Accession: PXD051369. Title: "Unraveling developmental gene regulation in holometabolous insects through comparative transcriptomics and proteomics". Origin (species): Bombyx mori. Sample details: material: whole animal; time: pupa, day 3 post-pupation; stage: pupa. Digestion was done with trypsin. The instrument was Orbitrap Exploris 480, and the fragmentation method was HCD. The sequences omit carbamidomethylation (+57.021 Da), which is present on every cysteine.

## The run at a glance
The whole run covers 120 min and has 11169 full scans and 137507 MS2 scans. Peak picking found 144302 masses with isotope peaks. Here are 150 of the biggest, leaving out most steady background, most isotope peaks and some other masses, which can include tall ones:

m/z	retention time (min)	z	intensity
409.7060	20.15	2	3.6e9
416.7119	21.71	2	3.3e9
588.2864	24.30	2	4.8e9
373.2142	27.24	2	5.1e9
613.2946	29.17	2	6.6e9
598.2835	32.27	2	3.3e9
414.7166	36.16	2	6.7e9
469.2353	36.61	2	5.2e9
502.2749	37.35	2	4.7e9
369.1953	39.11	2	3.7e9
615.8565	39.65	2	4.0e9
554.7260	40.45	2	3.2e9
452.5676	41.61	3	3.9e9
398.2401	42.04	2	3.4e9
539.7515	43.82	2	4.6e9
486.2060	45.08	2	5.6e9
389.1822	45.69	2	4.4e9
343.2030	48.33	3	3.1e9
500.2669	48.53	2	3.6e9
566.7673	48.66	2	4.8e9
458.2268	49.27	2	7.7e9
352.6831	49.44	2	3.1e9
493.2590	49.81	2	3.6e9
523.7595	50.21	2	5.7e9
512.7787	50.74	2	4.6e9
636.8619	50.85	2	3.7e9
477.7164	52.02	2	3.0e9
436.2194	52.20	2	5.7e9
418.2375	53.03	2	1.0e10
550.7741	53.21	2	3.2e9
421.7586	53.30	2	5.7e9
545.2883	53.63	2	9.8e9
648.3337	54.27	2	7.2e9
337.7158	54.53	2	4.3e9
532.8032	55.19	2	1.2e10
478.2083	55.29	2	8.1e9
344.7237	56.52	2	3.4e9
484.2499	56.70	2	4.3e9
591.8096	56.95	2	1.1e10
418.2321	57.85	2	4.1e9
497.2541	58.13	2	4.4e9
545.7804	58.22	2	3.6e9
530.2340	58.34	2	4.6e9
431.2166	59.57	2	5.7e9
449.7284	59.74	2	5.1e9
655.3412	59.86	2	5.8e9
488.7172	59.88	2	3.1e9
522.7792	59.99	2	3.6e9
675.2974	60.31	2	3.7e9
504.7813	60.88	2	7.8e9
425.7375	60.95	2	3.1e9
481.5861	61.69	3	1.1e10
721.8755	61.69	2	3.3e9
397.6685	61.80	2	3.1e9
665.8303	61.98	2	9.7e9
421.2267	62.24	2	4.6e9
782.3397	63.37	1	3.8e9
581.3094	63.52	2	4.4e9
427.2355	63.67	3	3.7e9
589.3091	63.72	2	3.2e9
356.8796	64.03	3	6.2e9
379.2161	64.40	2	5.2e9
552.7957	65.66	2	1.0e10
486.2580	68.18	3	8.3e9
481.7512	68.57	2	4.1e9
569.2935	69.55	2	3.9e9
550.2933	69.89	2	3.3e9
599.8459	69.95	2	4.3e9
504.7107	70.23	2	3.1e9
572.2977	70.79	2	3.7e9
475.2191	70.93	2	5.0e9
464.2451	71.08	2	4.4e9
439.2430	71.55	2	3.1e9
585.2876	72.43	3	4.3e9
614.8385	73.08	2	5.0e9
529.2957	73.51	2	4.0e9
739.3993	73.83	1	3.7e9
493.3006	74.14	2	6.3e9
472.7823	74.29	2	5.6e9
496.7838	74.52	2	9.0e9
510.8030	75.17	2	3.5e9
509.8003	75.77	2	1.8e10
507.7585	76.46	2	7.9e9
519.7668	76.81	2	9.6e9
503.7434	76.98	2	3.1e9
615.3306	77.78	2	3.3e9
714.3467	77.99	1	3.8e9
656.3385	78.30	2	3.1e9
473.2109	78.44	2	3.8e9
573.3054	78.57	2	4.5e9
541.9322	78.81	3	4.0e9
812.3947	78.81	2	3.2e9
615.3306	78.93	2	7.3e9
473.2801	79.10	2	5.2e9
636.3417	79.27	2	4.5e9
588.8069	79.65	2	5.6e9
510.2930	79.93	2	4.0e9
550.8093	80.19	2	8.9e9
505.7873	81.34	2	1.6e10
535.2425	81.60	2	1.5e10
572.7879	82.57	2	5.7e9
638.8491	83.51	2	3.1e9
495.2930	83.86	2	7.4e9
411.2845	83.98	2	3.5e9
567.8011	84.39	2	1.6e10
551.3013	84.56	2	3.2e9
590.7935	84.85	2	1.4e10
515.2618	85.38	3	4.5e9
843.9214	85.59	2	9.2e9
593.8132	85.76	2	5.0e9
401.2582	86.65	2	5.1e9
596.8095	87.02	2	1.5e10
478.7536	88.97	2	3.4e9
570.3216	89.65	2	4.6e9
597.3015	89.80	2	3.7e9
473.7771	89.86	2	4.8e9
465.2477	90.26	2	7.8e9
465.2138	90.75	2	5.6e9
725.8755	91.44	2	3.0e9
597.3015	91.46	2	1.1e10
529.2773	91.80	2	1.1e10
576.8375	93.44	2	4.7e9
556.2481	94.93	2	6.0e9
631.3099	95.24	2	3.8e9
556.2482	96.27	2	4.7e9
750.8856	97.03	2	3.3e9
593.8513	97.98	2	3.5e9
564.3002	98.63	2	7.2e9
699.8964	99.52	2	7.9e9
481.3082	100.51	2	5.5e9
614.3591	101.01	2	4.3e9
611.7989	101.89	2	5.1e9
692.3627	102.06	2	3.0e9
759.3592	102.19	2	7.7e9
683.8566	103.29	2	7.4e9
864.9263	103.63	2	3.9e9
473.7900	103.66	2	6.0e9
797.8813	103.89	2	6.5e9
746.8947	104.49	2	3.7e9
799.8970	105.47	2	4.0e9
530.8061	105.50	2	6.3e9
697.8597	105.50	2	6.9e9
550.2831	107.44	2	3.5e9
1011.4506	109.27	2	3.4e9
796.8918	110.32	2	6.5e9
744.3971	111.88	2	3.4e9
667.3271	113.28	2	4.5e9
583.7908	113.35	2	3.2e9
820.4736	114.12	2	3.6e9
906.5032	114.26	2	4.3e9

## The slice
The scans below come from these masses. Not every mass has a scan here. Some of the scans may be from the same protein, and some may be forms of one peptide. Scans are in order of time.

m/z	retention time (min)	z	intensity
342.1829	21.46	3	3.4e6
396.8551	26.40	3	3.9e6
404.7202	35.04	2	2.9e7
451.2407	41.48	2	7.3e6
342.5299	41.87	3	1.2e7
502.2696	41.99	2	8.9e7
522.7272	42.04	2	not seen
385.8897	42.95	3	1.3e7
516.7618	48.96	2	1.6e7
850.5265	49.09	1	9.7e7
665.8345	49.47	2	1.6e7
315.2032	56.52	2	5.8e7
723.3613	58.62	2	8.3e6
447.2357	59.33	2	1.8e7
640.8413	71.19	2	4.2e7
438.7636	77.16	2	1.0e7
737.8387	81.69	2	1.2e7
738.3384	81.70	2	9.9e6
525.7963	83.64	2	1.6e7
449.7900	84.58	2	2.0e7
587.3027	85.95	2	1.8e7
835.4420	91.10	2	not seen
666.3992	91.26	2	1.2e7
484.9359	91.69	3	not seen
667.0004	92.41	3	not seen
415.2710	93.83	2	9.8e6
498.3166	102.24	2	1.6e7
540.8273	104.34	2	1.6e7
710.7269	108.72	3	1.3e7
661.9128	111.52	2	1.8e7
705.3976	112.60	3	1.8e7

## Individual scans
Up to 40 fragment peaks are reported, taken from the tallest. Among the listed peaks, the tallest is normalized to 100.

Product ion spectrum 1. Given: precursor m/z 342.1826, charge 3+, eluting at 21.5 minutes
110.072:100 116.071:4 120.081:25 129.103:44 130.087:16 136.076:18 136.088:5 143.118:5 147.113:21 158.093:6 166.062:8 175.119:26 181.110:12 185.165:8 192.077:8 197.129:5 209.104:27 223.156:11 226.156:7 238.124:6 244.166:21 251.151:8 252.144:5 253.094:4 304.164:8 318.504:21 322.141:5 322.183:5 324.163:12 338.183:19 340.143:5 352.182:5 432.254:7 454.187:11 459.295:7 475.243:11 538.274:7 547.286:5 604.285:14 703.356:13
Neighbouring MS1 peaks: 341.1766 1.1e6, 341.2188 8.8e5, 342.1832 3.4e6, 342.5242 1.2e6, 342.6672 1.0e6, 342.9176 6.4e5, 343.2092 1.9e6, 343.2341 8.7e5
Annotated peaks: immonium H (110.072), immonium Y (136.076), y1-NH3 (158.093), y1 (175.119), a2 (181.110), b2 (209.104), internal HI-CO (223.156), y3++ (238.124), internal HI (251.151), y7+++ (318.504), y2 (338.183), y5++ (352.182), y3 (475.243), y4 (604.285), y5 (703.356)
Proposed sequence: AHIVEHYR, 0.99
Source protein: CHHC U11-48K-type domain-containing protein (A0A8R1WGS4)

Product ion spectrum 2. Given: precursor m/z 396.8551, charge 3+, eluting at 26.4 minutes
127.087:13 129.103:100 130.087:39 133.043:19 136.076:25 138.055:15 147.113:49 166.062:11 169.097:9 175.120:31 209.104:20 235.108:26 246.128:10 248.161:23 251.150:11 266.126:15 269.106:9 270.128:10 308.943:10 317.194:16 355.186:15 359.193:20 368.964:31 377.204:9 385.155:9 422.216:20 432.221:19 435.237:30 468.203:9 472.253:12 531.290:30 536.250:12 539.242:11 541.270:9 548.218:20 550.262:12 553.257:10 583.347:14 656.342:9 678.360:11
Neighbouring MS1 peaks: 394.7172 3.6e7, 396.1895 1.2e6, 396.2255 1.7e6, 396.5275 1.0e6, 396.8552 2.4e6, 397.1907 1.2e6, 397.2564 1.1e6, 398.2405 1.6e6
Annotated peaks: y1-H2O (129.103), y1-NH3 (130.087), immonium C(cam) (133.043), y1 (147.113), y2 (248.161), y3-H2O (359.193), y3 (377.204), b4 (468.203), b5 (539.242), y9-H2O++ (550.262)
Proposed sequence: AMHQACIETK, 0.99
Source protein: Ku domain-containing protein (A0A8R2AGD4)

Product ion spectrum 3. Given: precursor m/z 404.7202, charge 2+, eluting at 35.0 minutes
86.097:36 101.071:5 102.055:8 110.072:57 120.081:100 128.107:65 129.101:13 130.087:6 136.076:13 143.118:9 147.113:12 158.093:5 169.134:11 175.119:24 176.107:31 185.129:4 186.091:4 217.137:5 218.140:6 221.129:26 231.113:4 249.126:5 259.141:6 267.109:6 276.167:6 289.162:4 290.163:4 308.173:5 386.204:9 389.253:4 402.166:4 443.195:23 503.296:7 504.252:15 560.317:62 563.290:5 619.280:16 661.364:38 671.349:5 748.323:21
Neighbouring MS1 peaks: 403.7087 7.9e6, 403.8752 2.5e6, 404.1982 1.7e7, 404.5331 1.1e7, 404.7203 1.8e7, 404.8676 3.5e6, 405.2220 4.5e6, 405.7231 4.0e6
Annotated peaks: immonium L/I (86.097), immonium F (120.081), y1-NH3 (158.093), y1 (175.119), a2 (221.129), b2-H2O (231.113), b2 (249.126), y2-NH3 (259.141), y2 (276.167), internal TGNI (386.204), y3 (389.253), y4 (503.296), y5 (560.317), y6 (661.364)
Proposed sequence: FTGNITR, 0.99
Source protein: Aspartate--tRNA ligase, cytoplasmic (A0A8R2M3E1)

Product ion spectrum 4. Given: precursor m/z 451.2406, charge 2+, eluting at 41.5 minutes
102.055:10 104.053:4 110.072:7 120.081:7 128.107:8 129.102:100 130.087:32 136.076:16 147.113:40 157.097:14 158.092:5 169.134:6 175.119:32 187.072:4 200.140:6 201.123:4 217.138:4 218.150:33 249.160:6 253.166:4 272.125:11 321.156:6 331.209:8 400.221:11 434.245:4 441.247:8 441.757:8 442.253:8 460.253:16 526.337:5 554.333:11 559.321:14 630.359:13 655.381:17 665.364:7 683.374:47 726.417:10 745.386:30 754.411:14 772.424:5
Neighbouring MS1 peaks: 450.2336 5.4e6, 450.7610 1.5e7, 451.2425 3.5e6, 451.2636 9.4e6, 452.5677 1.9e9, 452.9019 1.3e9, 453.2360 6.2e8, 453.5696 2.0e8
Annotated peaks: immonium E (102.055), a2 (129.102), b2 (157.097), y1-NH3 (158.092), y1 (175.119), internal DA (187.072), b3 (272.125), y3 (331.209), y4 (460.253), y5 (559.321), y6 (630.359), y7 (745.386)
Proposed sequence: GVDAVEVGR, 0.99
Source protein: RNA 3'-terminal phosphate cyclase (A0A8R2ARZ7)

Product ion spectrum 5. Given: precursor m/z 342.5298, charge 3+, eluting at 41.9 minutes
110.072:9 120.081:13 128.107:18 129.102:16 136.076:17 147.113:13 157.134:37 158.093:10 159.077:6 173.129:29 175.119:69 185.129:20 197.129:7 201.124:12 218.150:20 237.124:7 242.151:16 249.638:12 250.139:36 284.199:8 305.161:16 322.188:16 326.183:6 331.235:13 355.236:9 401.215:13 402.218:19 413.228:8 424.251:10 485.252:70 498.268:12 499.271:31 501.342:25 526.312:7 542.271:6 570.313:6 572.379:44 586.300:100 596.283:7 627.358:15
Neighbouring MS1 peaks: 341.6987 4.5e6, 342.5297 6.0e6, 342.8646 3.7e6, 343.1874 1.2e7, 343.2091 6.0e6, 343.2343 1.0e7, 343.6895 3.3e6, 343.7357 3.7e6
Annotated peaks: immonium H (110.072), a2 (129.102), y1-NH3 (158.093), y1 (175.119), y3 (413.228), y4 (526.312), y5 (627.358)
Proposed sequence: VGEITLHTR, 0.98
Source protein: RNA 3'-terminal phosphate cyclase (A0A8R2ARZ7)

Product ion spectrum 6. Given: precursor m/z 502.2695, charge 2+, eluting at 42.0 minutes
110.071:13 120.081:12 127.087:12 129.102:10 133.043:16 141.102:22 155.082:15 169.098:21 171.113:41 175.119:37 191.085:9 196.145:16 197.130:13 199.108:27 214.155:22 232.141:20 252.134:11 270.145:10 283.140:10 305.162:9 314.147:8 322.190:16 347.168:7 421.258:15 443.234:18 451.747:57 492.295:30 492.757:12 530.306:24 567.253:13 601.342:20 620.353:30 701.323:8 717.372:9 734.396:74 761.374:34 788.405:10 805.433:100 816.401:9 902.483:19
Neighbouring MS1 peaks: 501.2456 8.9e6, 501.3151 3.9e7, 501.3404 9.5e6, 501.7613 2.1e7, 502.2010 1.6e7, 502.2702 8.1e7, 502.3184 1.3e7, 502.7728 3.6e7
Annotated peaks: immonium F (120.081), internal PA-CO (141.102), internal PA (169.098), a2 (171.113), y1 (175.119), b2 (199.108), b3-H2O (252.134), b3 (270.145), internal PAN (283.140), y2-NH3 (305.162), internal ANQ (314.147), y2 (322.190), y3 (421.258), y8-NH3++ (443.234), y8++ (451.747), y4 (492.295), y5 (620.353), y6-NH3 (717.372), y6 (734.396), y7-NH3 (788.405), y7 (805.433), y8 (902.483)
Proposed sequence: TPANQAVFR, 0.99
Source protein: Aspartate--tRNA ligase, cytoplasmic (A0A8R2M3E1)

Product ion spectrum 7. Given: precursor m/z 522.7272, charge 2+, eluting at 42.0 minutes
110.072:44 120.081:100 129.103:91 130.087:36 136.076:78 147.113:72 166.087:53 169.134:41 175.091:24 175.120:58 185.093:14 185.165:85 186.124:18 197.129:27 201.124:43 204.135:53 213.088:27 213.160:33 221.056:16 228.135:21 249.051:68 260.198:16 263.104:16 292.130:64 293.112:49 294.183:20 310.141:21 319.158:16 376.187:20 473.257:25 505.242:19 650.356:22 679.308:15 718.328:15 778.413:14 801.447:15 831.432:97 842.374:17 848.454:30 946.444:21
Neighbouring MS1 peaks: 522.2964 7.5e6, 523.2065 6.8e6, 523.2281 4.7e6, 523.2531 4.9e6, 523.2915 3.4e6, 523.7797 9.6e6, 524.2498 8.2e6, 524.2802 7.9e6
Annotated peaks: y1-H2O (129.103), y1-NH3 (130.087), immonium Y (136.076), y1 (147.113), a2 (175.091), y2-NH3 (201.124), y7 (679.308), y8 (842.374)
Proposed sequence: MAYSMADGAK, 0.90
Source protein: RNA 3'-terminal phosphate cyclase (A0A8R2ARZ7)

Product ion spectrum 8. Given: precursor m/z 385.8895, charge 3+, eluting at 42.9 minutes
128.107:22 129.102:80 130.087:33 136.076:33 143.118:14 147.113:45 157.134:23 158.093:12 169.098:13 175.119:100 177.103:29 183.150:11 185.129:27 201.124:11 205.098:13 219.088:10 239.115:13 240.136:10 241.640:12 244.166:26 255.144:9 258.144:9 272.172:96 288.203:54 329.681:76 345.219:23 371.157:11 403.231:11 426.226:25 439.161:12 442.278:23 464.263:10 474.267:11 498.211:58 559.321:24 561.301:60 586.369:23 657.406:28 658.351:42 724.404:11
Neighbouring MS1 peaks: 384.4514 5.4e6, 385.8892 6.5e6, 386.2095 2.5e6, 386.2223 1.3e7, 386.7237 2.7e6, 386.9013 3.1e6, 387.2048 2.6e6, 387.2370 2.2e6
Annotated peaks: y1-H2O (129.102), y1-NH3 (130.087), y1 (147.113), b3-H2O++ (158.093), b2-NH3 (169.098), y4++ (241.640), y2 (244.166), y3 (345.219), y7-H2O++ (403.231), y4-H2O (464.263), b5 (561.301), y6 (724.404)
Proposed sequence: KGFVEIHTPK, 0.99
Source protein: Aspartate--tRNA ligase, cytoplasmic (A0A8R2M3E1)

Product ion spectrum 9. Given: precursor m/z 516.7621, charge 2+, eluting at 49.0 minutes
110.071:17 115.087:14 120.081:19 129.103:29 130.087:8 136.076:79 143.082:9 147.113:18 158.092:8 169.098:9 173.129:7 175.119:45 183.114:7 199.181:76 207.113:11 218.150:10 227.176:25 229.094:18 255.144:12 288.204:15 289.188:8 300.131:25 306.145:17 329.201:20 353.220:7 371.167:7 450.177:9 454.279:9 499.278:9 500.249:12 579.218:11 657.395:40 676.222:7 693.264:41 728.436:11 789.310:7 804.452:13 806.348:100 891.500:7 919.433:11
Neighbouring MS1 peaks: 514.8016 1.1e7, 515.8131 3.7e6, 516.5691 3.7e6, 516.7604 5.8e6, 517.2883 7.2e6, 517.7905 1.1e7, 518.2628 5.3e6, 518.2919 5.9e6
Annotated peaks: y1-NH3 (158.092), y1 (175.119), a2 (199.181), b2 (227.176), y3 (450.177), y4 (579.218), y5 (693.264), y6 (806.348), y7 (919.433)
Proposed sequence: LILNECDR, 0.99
Source protein: Ku domain-containing protein (A0A8R2AGD4)

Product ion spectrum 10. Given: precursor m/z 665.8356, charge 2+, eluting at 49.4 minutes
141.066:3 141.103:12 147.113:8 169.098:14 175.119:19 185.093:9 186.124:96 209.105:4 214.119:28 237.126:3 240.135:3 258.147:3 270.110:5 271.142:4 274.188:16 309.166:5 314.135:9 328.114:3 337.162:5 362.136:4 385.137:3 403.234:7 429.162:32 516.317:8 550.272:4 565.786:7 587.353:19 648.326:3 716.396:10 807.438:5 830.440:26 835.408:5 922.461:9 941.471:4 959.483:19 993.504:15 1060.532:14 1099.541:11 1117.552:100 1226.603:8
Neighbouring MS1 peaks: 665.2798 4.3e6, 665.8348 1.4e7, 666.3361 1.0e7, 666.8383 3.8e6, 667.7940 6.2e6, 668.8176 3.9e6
Annotated peaks: y1 (175.119), a2 (186.124), b2 (214.119), internal VGT-H2O (240.135), internal VGT (258.147), b3 (271.142), y2 (274.188), y3 (403.234), y4 (516.317), y10-H2O++ (550.272), y5 (587.353), y6 (716.396), y7 (830.440), y8-H2O (941.471), y8 (959.483), y9 (1060.532), y10-H2O (1099.541), y10 (1117.552)
Proposed sequence: NVGTENEALEVR, 0.99
Source protein: Putative cuticle protein (BmorCPR5, C0H6J6)

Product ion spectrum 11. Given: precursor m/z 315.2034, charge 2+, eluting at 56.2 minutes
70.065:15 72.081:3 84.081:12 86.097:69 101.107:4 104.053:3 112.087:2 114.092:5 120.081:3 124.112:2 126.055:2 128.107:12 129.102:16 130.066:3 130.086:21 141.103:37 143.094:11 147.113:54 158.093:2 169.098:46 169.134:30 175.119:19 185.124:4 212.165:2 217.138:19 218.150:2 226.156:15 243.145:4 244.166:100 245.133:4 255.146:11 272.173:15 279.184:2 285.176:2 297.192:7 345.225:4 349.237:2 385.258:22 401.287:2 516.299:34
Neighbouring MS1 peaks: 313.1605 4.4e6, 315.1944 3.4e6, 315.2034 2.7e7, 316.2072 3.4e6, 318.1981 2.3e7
Annotated peaks: -
Proposed sequence: none found

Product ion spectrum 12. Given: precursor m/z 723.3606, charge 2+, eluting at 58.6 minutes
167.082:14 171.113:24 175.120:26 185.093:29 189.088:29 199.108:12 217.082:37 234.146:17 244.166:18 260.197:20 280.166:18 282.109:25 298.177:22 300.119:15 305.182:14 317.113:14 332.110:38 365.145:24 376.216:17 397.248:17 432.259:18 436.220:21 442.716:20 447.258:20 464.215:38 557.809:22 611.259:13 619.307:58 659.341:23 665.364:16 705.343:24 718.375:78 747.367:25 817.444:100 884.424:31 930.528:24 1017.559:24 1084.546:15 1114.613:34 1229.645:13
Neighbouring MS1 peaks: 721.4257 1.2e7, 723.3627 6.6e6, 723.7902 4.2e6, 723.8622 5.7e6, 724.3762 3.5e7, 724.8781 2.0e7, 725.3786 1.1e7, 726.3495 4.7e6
Annotated peaks: internal PS-H2O (167.082), internal PS (185.093), a2 (189.088), b2 (217.082), y2 (234.146), internal PSI-H2O (280.166), internal DPS-H2O (282.109), internal PSI (298.177), internal DPS (300.119), y3 (305.182), b3 (332.110), y4 (376.216), internal PSIV (397.248), y5 (447.258), y12++ (557.809), y7 (619.307), y8 (718.375), y9 (817.444), y10 (930.528), y11 (1017.559), y12 (1114.613), y13 (1229.645)
Proposed sequence: SEDPSIVVGDAAASK, 0.99
Source protein: Aspartate--tRNA ligase, cytoplasmic (A0A8R2M3E1)

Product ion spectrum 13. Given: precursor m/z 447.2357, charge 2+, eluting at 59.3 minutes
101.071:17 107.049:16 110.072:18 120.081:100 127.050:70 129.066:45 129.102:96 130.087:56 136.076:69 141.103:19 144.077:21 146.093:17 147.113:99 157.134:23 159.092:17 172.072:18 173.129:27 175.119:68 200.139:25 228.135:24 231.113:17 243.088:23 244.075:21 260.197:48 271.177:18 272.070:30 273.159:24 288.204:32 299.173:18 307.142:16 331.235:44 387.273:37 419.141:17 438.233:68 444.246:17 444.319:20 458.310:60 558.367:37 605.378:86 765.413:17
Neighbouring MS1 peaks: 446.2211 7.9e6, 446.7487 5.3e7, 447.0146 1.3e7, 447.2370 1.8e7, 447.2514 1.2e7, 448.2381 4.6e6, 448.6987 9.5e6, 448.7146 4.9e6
Annotated peaks: a1 (101.071), immonium F (120.081), y1 (175.119), y2-NH3 (271.177), b2-NH3 (272.070), y2 (288.204), y3 (387.273), b3-NH3 (419.141), precursor-H2O++ (438.233), y4 (458.310), y5 (605.378), y6 (765.413)
Proposed sequence: QCFAVLR, 0.99
Source protein: Aspartate--tRNA ligase, cytoplasmic (A0A8R2M3E1)

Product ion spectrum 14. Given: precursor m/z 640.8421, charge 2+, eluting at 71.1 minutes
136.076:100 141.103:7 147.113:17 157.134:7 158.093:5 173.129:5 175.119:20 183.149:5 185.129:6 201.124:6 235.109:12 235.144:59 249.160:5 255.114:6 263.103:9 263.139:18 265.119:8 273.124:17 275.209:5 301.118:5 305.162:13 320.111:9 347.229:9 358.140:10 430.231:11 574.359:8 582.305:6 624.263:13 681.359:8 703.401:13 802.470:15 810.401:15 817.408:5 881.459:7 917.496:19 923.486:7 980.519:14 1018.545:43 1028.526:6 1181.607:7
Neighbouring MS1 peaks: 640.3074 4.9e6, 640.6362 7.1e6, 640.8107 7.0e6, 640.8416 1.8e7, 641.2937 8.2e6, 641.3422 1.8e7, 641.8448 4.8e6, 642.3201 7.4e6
Annotated peaks: immonium Y (136.076), y1 (147.113), internal LS-CO (173.129), internal LS (201.124), a2 (235.144), b2 (263.139), internal YT (265.119), y3 (347.229), y5 (574.359), y10-H2O++ (582.305), y6 (703.401), y7 (802.470), y8 (917.496), y9 (1018.545), y10 (1181.607)
Proposed sequence: VYTDVENLSIK, 0.99
Source protein: Aspartate--tRNA ligase, cytoplasmic (A0A8R2M3E1)

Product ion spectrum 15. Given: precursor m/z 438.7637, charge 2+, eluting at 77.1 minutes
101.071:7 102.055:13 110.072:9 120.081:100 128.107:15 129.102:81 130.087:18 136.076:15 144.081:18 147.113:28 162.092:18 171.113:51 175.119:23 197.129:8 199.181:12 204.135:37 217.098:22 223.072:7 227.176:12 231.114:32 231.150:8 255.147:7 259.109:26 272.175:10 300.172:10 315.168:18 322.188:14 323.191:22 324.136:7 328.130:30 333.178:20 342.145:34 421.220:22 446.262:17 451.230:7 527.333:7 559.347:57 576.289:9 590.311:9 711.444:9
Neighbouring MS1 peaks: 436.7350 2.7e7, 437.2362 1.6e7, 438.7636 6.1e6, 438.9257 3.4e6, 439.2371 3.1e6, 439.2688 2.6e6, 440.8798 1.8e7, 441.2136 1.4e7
Annotated peaks: immonium E (102.055), immonium F (120.081), y1-H2O (129.102), y1-NH3 (130.087), y1 (147.113), b2 (171.113), b3-H2O (300.172), y4 (446.262), y5 (559.347)
Proposed sequence: LGFIEGIK, 0.75
Source protein: Odorant receptor (100302574, C4B7U2), if the peptide is right

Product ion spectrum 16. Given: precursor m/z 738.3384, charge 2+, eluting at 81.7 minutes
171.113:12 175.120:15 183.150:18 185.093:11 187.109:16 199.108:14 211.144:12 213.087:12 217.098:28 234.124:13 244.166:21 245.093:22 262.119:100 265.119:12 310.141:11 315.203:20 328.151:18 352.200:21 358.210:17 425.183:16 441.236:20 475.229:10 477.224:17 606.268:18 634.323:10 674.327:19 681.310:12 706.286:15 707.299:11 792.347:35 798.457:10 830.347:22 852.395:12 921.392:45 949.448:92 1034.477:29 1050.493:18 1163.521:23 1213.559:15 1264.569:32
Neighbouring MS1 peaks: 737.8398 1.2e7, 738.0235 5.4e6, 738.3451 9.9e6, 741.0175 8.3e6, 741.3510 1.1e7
Annotated peaks: a2 (234.124), y2 (244.166), b2-NH3 (245.093), b2 (262.119), y3 (358.210), b3 (425.183), y8++ (475.229), y5 (634.323), internal PSMFEN (706.286), y7 (852.395), y8 (949.448), y9 (1050.493), y10 (1213.559)
Proposed sequence: FNYTPSMFENPK via the M+1 peak, 0.99
Source protein: Ku domain-containing protein (A0A8R2AGD4)

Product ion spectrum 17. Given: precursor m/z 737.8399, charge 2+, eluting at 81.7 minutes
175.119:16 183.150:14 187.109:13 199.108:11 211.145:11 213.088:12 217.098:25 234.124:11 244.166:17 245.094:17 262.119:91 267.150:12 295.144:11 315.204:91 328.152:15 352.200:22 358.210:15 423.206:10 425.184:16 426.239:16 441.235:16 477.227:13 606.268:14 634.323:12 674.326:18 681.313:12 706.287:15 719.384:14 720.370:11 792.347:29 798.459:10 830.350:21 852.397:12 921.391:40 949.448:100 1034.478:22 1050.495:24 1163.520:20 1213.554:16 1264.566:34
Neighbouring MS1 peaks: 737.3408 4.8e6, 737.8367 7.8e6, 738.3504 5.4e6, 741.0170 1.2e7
Annotated peaks: a2 (234.124), y2 (244.166), b2-NH3 (245.094), b2 (262.119), y3 (358.210), b3 (425.184), b5-NH3 (606.268), y5 (634.323), internal PSMFEN (706.287), y7 (852.397), y8 (949.448), y9 (1050.495), y10 (1213.554)
Proposed sequence: FNYTPSMFENPK, 0.99
Source protein: Ku domain-containing protein (A0A8R2AGD4)

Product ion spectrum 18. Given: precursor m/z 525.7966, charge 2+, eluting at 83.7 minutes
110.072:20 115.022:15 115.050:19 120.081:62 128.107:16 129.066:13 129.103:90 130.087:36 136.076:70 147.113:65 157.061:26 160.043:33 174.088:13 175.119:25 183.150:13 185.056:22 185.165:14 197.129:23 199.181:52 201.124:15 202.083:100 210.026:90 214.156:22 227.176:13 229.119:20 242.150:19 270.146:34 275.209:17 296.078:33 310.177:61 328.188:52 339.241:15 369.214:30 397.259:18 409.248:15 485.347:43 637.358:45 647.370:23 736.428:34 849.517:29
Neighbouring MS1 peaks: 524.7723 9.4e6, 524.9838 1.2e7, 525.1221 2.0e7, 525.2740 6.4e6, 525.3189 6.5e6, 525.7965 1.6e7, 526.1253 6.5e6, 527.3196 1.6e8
Annotated peaks: y1-H2O (129.103), y1-NH3 (130.087), immonium Y (136.076), y1 (147.113), a2 (174.088), b2-NH3 (185.056), b2 (202.083), y2 (310.177), internal LVD (328.188), y3 (409.248), y5 (637.358), y6 (736.428), y7 (849.517)
Proposed sequence: SNLVDLVYK, 0.99
Source protein: Ku domain-containing protein (A0A8R2AGD4)

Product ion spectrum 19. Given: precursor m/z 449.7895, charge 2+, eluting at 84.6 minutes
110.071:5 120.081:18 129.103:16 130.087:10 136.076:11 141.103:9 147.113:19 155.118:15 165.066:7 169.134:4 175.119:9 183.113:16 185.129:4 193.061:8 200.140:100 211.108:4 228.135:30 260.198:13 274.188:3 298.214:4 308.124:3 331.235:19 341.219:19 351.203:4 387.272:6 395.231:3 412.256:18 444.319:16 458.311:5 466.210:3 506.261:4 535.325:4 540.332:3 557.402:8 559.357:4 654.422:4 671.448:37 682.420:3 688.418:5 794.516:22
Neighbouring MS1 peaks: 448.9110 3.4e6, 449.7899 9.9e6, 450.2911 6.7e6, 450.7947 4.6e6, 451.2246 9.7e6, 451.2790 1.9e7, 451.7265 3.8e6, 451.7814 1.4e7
Annotated peaks: y1-H2O (129.103), y1-NH3 (130.087), y1 (147.113), internal LA (185.129), a2 (200.140), b2-NH3 (211.108), b2 (228.135), y2 (260.198), internal ILA (298.214), y3 (331.235), internal INI (341.219), internal NILA (412.256), y4 (444.319), y5 (557.402), y6-NH3 (654.422), y6 (671.448)
Proposed sequence: NINILALK, 0.98
Source protein: Ku domain-containing protein (A0A8R2AGD4)

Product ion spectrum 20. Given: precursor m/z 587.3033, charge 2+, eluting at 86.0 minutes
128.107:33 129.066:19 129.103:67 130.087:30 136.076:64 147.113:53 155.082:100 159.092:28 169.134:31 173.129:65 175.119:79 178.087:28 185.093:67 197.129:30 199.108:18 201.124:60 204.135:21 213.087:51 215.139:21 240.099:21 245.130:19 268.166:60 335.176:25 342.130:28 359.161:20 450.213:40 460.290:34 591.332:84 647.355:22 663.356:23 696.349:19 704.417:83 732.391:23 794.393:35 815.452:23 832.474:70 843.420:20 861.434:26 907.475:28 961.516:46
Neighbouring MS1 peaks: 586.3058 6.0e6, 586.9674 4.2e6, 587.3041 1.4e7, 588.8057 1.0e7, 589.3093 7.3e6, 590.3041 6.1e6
Annotated peaks: y1 (175.119), a2 (185.093), b2 (213.087), b3 (342.130), y4 (460.290), y5 (591.332), y6 (704.417), y7-NH3 (815.452), y7 (832.474), y8 (961.516)
Proposed sequence: DPEQLMATLR, 0.99
Source protein: DNA-directed RNA polymerase subunit beta (A0A8R2QWL7)

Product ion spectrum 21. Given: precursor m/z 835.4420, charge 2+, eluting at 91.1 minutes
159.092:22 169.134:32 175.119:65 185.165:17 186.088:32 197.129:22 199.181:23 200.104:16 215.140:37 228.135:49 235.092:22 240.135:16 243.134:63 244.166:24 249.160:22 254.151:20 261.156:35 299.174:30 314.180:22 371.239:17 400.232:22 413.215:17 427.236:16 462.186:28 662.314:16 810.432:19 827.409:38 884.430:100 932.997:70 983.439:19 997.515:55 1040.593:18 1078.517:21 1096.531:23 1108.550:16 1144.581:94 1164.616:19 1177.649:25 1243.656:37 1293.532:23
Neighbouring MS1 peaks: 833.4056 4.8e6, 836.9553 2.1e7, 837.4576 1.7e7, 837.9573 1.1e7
Annotated peaks: y1 (175.119), b2 (228.135), b3 (299.174), internal NAQV (413.215), b4 (427.236), y6 (827.409), y7 (884.430), y8 (997.515), y9 (1144.581), y10 (1243.656)
Proposed sequence: INAQVFLGPTYYQR, 0.99
Source protein: DNA-directed RNA polymerase subunit beta (A0A8R2QWL7)

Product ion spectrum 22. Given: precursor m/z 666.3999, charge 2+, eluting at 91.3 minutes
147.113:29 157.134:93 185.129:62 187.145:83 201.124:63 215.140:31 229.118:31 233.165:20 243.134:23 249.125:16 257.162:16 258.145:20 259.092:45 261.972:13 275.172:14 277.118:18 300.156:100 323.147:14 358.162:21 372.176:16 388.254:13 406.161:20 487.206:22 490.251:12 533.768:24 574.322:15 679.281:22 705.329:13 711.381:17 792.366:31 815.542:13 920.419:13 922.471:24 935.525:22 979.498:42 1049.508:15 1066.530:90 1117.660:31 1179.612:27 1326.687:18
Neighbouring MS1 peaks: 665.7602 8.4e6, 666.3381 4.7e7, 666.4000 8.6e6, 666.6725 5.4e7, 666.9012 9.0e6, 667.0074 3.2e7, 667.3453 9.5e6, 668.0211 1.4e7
Annotated peaks: a2 (187.145), b2 (215.140), y7 (815.542), y10 (1117.660)
Proposed sequence: TLSSQTIILLSR, 0.60
Source protein: Ku domain-containing protein (A0A8R2AGD4), if the peptide is right
Likely interfering peptide: LADLEEFISGPNHADIQK/3 at m/z 666.34, with y1 (147.113), b2 (185.129), y2 (275.172), b3 (300.156), y3 (388.254), y5 (574.322), y6 (711.381), y8 (922.471), y9 (979.498), y10 (1066.530), y11 (1179.612), y12 (1326.687)

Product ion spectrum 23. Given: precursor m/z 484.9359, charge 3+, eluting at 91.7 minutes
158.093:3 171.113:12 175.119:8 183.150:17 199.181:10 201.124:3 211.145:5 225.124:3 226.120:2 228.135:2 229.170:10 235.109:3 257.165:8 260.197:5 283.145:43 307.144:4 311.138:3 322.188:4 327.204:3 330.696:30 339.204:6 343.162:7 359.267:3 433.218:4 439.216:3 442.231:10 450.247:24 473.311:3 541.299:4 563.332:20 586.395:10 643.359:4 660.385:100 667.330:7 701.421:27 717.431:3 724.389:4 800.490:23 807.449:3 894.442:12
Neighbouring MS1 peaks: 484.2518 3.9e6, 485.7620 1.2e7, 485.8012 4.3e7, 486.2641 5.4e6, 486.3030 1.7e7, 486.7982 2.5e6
Annotated peaks: a2 (199.181), y2 (307.144), y7-NH3++ (439.216), y7 (894.442)
Proposed sequence: LLGFKPETFLCK, 0.60
Source protein: Ku domain-containing protein (A0A8R2AGD4), if the peptide is right
Likely interfering peptide: GLVDLNVLK/2 at m/z 485.80, with b2 (171.113), y2 (260.197), y3 (359.267), y4 (473.311), y5 (586.395), y6 (701.421), y7 (800.490)

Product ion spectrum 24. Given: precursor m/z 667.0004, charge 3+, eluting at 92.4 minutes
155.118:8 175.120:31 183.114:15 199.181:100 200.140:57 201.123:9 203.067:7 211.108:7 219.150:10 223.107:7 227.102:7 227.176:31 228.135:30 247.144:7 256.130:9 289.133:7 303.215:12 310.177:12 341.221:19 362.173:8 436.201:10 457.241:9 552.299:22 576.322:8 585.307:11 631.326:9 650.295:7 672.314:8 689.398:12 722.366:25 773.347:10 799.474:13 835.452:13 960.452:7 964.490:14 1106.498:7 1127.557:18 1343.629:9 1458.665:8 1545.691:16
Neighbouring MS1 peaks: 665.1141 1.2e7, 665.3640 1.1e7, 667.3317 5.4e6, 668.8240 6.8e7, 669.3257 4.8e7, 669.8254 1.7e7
Annotated peaks: internal LS-H2O (183.114), a2 (199.181), internal IN-CO (200.140), internal LS (201.123), internal SD (203.067), b2 (227.176), internal IN (228.135), y2 (310.177), b3 (341.221), y3 (457.241), y4 (585.307), y10++ (672.314), y5 (722.366), y12++ (773.347), y6 (835.452), y7 (964.490), y8 (1127.557), y10 (1343.629), y11 (1458.665), y12 (1545.691)
Proposed sequence: LINLSDSEYEIHQFYK, 0.99
Source protein: Ku domain-containing protein (A0A8R2AGD4)

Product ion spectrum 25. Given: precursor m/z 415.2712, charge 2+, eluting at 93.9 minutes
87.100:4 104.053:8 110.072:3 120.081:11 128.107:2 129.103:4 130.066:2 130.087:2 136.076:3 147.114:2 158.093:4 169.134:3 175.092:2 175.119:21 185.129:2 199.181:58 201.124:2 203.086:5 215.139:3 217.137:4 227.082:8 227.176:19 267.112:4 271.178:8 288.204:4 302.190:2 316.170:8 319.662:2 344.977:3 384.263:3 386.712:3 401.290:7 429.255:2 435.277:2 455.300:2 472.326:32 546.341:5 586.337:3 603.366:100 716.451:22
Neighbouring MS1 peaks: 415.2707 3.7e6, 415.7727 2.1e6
Annotated peaks: immonium M (104.053), y1-NH3 (158.093), internal MA-CO (175.092), y1 (175.119), internal AL (185.129), a2 (199.181), internal MA (203.086), b2 (227.176), y2-NH3 (271.178), y2 (288.204), y5++ (302.190), internal LMA (316.170), y3-NH3 (384.263), y3 (401.290), b4 (429.255), y4-NH3 (455.300), y4 (472.326), y5-NH3 (586.337), y5 (603.366), y6 (716.451)
Proposed sequence: LLMALLR, 0.95
Source protein: Ribosomal RNA processing protein 1 homolog (A0A8R1WK42)

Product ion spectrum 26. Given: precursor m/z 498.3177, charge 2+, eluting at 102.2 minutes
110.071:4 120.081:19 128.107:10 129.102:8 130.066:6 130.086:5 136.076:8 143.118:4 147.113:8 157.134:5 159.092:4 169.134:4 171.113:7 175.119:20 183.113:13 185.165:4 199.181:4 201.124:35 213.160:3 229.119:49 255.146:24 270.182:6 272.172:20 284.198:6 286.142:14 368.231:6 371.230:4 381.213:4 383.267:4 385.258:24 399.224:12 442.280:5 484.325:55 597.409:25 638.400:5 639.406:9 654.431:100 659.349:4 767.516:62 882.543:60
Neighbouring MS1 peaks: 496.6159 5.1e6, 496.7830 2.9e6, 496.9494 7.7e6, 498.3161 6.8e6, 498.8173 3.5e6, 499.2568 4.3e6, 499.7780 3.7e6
Annotated peaks: internal LG-CO (143.118), internal LG (171.113), y1 (175.119), internal LV-CO (185.165), a2 (201.124), internal LV (213.160), b2 (229.119), y2-NH3 (255.146), internal GLV (270.182), y2 (272.172), internal LGL (284.198), internal DLG (286.142), y3-NH3 (368.231), a4 (371.230), b4-H2O (381.213), internal LGLV (383.267), y3 (385.258), b4 (399.224), y4 (484.325), y5 (597.409), y6 (654.431), y7 (767.516), y8 (882.543)
Proposed sequence: IDLGLVLPR, 0.99
Source protein: Protein takeout (A0A8R1WEV1)

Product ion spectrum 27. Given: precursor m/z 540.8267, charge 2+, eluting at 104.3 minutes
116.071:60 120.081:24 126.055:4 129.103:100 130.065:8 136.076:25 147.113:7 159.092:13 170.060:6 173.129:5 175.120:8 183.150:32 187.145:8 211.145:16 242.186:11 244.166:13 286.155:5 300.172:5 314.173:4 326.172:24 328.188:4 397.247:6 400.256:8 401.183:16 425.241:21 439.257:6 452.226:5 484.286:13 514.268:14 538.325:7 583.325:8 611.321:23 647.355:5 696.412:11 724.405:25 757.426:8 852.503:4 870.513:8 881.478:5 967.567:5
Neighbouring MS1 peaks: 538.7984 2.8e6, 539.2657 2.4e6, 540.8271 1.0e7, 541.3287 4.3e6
Annotated peaks: y1 (116.071), immonium W (159.092), a2 (183.150), b2 (211.145), y2 (244.166), internal PID (326.172), internal IDV (328.188), internal DVW (401.183), internal PIDV (425.241), b4 (439.257), y8++ (484.286), internal IDVW (514.268), b5 (538.325), internal PIDVW (611.321), a6 (696.412), b6 (724.405), y6 (757.426), y7-H2O (852.503), y7 (870.513), y8 (967.567)
Proposed sequence: IPIDVWLKP, 0.99
Source protein: Protein takeout (A0A8R1WEV1)

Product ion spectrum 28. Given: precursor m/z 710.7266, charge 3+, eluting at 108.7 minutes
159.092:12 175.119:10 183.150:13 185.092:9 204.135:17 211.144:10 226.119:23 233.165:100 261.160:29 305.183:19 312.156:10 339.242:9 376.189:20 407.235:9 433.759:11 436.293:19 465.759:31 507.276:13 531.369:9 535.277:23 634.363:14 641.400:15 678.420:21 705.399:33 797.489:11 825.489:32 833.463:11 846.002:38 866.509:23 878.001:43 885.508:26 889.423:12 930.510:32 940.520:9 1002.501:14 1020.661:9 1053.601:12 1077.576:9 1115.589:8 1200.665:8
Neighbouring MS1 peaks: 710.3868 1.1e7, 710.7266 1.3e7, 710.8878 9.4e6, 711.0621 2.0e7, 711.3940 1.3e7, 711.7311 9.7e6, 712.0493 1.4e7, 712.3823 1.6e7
Annotated peaks: internal PL-CO (183.150), internal PL (211.144), internal PQ (226.119), a2 (233.165), b2 (261.160), internal PLK (339.242), b3 (376.189), y3 (407.235), y8-CH4SO++ (433.759), internal PPLK (436.293), y8++ (465.759), y5 (634.363), y6-CH4SO (641.400), internal PPLKLE (678.420), y6 (705.399), y7 (833.463), y15-CH4SO++ (846.002), y8-CH4SO (866.509), y15++ (878.001), y8 (930.510), b9 (1053.601), y9 (1077.576), b10 (1200.665)
Proposed sequence: FLDPPLKLEFPQAVQM(ox)LK, 0.90
Source protein: Aspartate--tRNA ligase, cytoplasmic (A0A8R2M3E1)

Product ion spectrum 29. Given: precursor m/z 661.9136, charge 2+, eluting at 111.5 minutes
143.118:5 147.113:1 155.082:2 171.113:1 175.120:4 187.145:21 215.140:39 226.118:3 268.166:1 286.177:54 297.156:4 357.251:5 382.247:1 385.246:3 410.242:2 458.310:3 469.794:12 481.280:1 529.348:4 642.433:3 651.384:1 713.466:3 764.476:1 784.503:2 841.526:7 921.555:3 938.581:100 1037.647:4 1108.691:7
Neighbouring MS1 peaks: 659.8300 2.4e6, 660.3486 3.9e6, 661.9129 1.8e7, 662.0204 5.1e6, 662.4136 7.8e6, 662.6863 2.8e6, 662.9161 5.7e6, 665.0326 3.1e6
Annotated peaks: internal AV-CO (143.118), internal PG (155.082), internal AV (171.113), y1 (175.120), a2 (187.145), b2 (215.140), internal PGA (226.118), b3-H2O (268.166), b3 (286.177), internal PGAA (297.156), a4 (357.251), b4 (385.246), internal PGAAL (410.242), y4 (458.310), y10++ (469.794), internal PGAALA (481.280), y5 (529.348), y6 (642.433), y7 (713.466), y8 (784.503), y9 (841.526), y10-NH3 (921.555), y10 (938.581), y11 (1037.647), y12 (1108.691)
Proposed sequence: TLAVPGAALAGLLR, 0.99
Source protein: Ribosomal RNA processing protein 1 homolog (A0A8R1WK42)

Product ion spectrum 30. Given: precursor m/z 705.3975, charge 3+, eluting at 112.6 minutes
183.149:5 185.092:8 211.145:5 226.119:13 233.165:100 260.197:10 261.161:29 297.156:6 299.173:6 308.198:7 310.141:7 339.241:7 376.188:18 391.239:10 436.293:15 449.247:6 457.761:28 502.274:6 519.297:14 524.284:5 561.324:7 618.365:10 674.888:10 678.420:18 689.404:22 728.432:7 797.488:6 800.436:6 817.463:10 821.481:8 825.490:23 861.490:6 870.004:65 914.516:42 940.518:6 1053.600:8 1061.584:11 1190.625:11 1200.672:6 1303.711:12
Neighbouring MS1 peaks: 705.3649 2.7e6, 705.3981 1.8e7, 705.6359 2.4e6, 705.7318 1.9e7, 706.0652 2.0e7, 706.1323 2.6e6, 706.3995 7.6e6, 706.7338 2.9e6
Against scan 28, this peptide measures about 15.99 Da lighter. Shared peaks include that scan's b2, b3, b9 and b10. Shifted by that mass: scan 28's y3 to 391.239, y5 to 618.365, y6 to 689.404, y7 to 817.463, y8 to 914.516.
Annotated peaks: internal PL-CO (183.149), internal PL (211.145), internal PQ (226.119), a2 (233.165), y2 (260.197), b2 (261.161), internal PQA (297.156), internal QAV (299.173), internal PPL (308.198), internal DPP (310.141), internal PLK (339.241), b3 (376.188), y3 (391.239), internal PPLK (436.293), y8-NH3++ (449.247), y8++ (457.761), y4-NH3 (502.274), y4 (519.297), internal PQAVQ (524.284), y5 (618.365), internal PPLKLE (678.420), y6 (689.404), internal PLKLEF (728.432), y7-NH3 (800.436), y7 (817.463), y14++ (821.481), y15-NH3++ (861.490), y15++ (870.004), y8 (914.516), b9 (1053.600), y9 (1061.584), y10 (1190.625), b10 (1200.672), y11 (1303.711)
Proposed sequence: FLDPPLKLEFPQAVQMLK, 0.99
Source protein: Aspartate--tRNA ligase, cytoplasmic (A0A8R2M3E1)

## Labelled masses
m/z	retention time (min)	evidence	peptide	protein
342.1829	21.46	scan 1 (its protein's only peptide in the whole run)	AHIVEHYR	CHHC U11-48K-type domain-containing protein (A0A8R1WGS4) (rests on one peptide)
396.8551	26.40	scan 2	AMHQACIETK	Ku domain-containing protein (A0A8R2AGD4)
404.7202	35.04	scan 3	FTGNITR	Aspartate--tRNA ligase, cytoplasmic (A0A8R2M3E1)
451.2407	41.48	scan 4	GVDAVEVGR	RNA 3'-terminal phosphate cyclase (A0A8R2ARZ7)
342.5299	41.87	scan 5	VGEITLHTR	RNA 3'-terminal phosphate cyclase (A0A8R2ARZ7)
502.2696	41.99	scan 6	TPANQAVFR	Aspartate--tRNA ligase, cytoplasmic (A0A8R2M3E1)
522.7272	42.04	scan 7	MAYSMADGAK	RNA 3'-terminal phosphate cyclase (A0A8R2ARZ7)
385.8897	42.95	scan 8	KGFVEIHTPK	Aspartate--tRNA ligase, cytoplasmic (A0A8R2M3E1)
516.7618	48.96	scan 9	LILNECDR	Ku domain-containing protein (A0A8R2AGD4)
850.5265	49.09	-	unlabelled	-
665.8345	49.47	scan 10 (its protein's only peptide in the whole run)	NVGTENEALEVR	BmorCPR5 (rests on one peptide)
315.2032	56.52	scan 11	unlabelled	-
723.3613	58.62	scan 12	SEDPSIVVGDAAASK	Aspartate--tRNA ligase, cytoplasmic (A0A8R2M3E1)
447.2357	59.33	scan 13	QCFAVLR	Aspartate--tRNA ligase, cytoplasmic (A0A8R2M3E1)
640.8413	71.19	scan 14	VYTDVENLSIK	Aspartate--tRNA ligase, cytoplasmic (A0A8R2M3E1)
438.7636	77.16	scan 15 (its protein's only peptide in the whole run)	LGFIEGIK (uncertain)	Odorant receptor (C4B7U2), if the peptide is right (rests on one peptide)
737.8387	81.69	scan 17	FNYTPSMFENPK	Ku domain-containing protein (A0A8R2AGD4)
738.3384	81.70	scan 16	FNYTPSMFENPK via the M+1 peak	Ku domain-containing protein (A0A8R2AGD4)
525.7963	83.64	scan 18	SNLVDLVYK	Ku domain-containing protein (A0A8R2AGD4)
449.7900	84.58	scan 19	NINILALK	Ku domain-containing protein (A0A8R2AGD4)
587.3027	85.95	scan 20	DPEQLMATLR	DNA-directed RNA polymerase subunit beta (A0A8R2QWL7)
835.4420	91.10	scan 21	INAQVFLGPTYYQR	DNA-directed RNA polymerase subunit beta (A0A8R2QWL7)
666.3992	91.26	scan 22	TLSSQTIILLSR (uncertain)	Ku domain-containing protein (A0A8R2AGD4), if the peptide is right
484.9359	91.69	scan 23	LLGFKPETFLCK (uncertain)	Ku domain-containing protein (A0A8R2AGD4), if the peptide is right
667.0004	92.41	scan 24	LINLSDSEYEIHQFYK	Ku domain-containing protein (A0A8R2AGD4)
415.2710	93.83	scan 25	LLMALLR	Ribosomal RNA processing protein 1 homolog (A0A8R1WK42)
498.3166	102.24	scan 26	IDLGLVLPR	Protein takeout (A0A8R1WEV1)
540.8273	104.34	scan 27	IPIDVWLKP	Protein takeout (A0A8R1WEV1)
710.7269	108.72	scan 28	FLDPPLKLEFPQAVQM(ox)LK	Aspartate--tRNA ligase, cytoplasmic (A0A8R2M3E1)
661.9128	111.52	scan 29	TLAVPGAALAGLLR	Ribosomal RNA processing protein 1 homolog (A0A8R1WK42)
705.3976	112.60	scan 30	FLDPPLKLEFPQAVQMLK	Aspartate--tRNA ligase, cytoplasmic (A0A8R2M3E1)

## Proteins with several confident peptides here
- Scans 2, 9, 16, 17, 18, 19 and 24: 6 peptides of Ku domain-containing protein (A0A8R2AGD4). These scans cover residues 95-102, 166-181, 205-212, 360-369, 446-457 and 569-577 of its 580 residues. Scans 22 and 23 may belong here too.
- Scans 3, 6, 8, 12, 13, 14, 28 and 30: 7 peptides of Aspartate--tRNA ligase, cytoplasmic (A0A8R2M3E1). These scans cover residues 4-18, 73-83, 104-110, 135-141, 221-229, 245-254 and 371-388 of its 533 residues.
- Scans 4, 5 and 7: 3 peptides of RNA 3'-terminal phosphate cyclase (A0A8R2ARZ7). These scans cover residues 205-214, 264-272 and 311-319 of its 358 residues.
- Scans 20 and 21: 2 peptides of DNA-directed RNA polymerase subunit beta (A0A8R2QWL7). These scans cover residues 578-587 and 1037-1050 of its 1175 residues.
- Scans 25 and 29: 2 peptides of Ribosomal RNA processing protein 1 homolog (A0A8R1WK42). These scans cover residues 245-251 and 316-329 of its 659 residues.
- Scans 26 and 27: 2 peptides of Protein takeout (A0A8R1WEV1). These scans cover residues 122-130 and 250-258 of its 258 residues.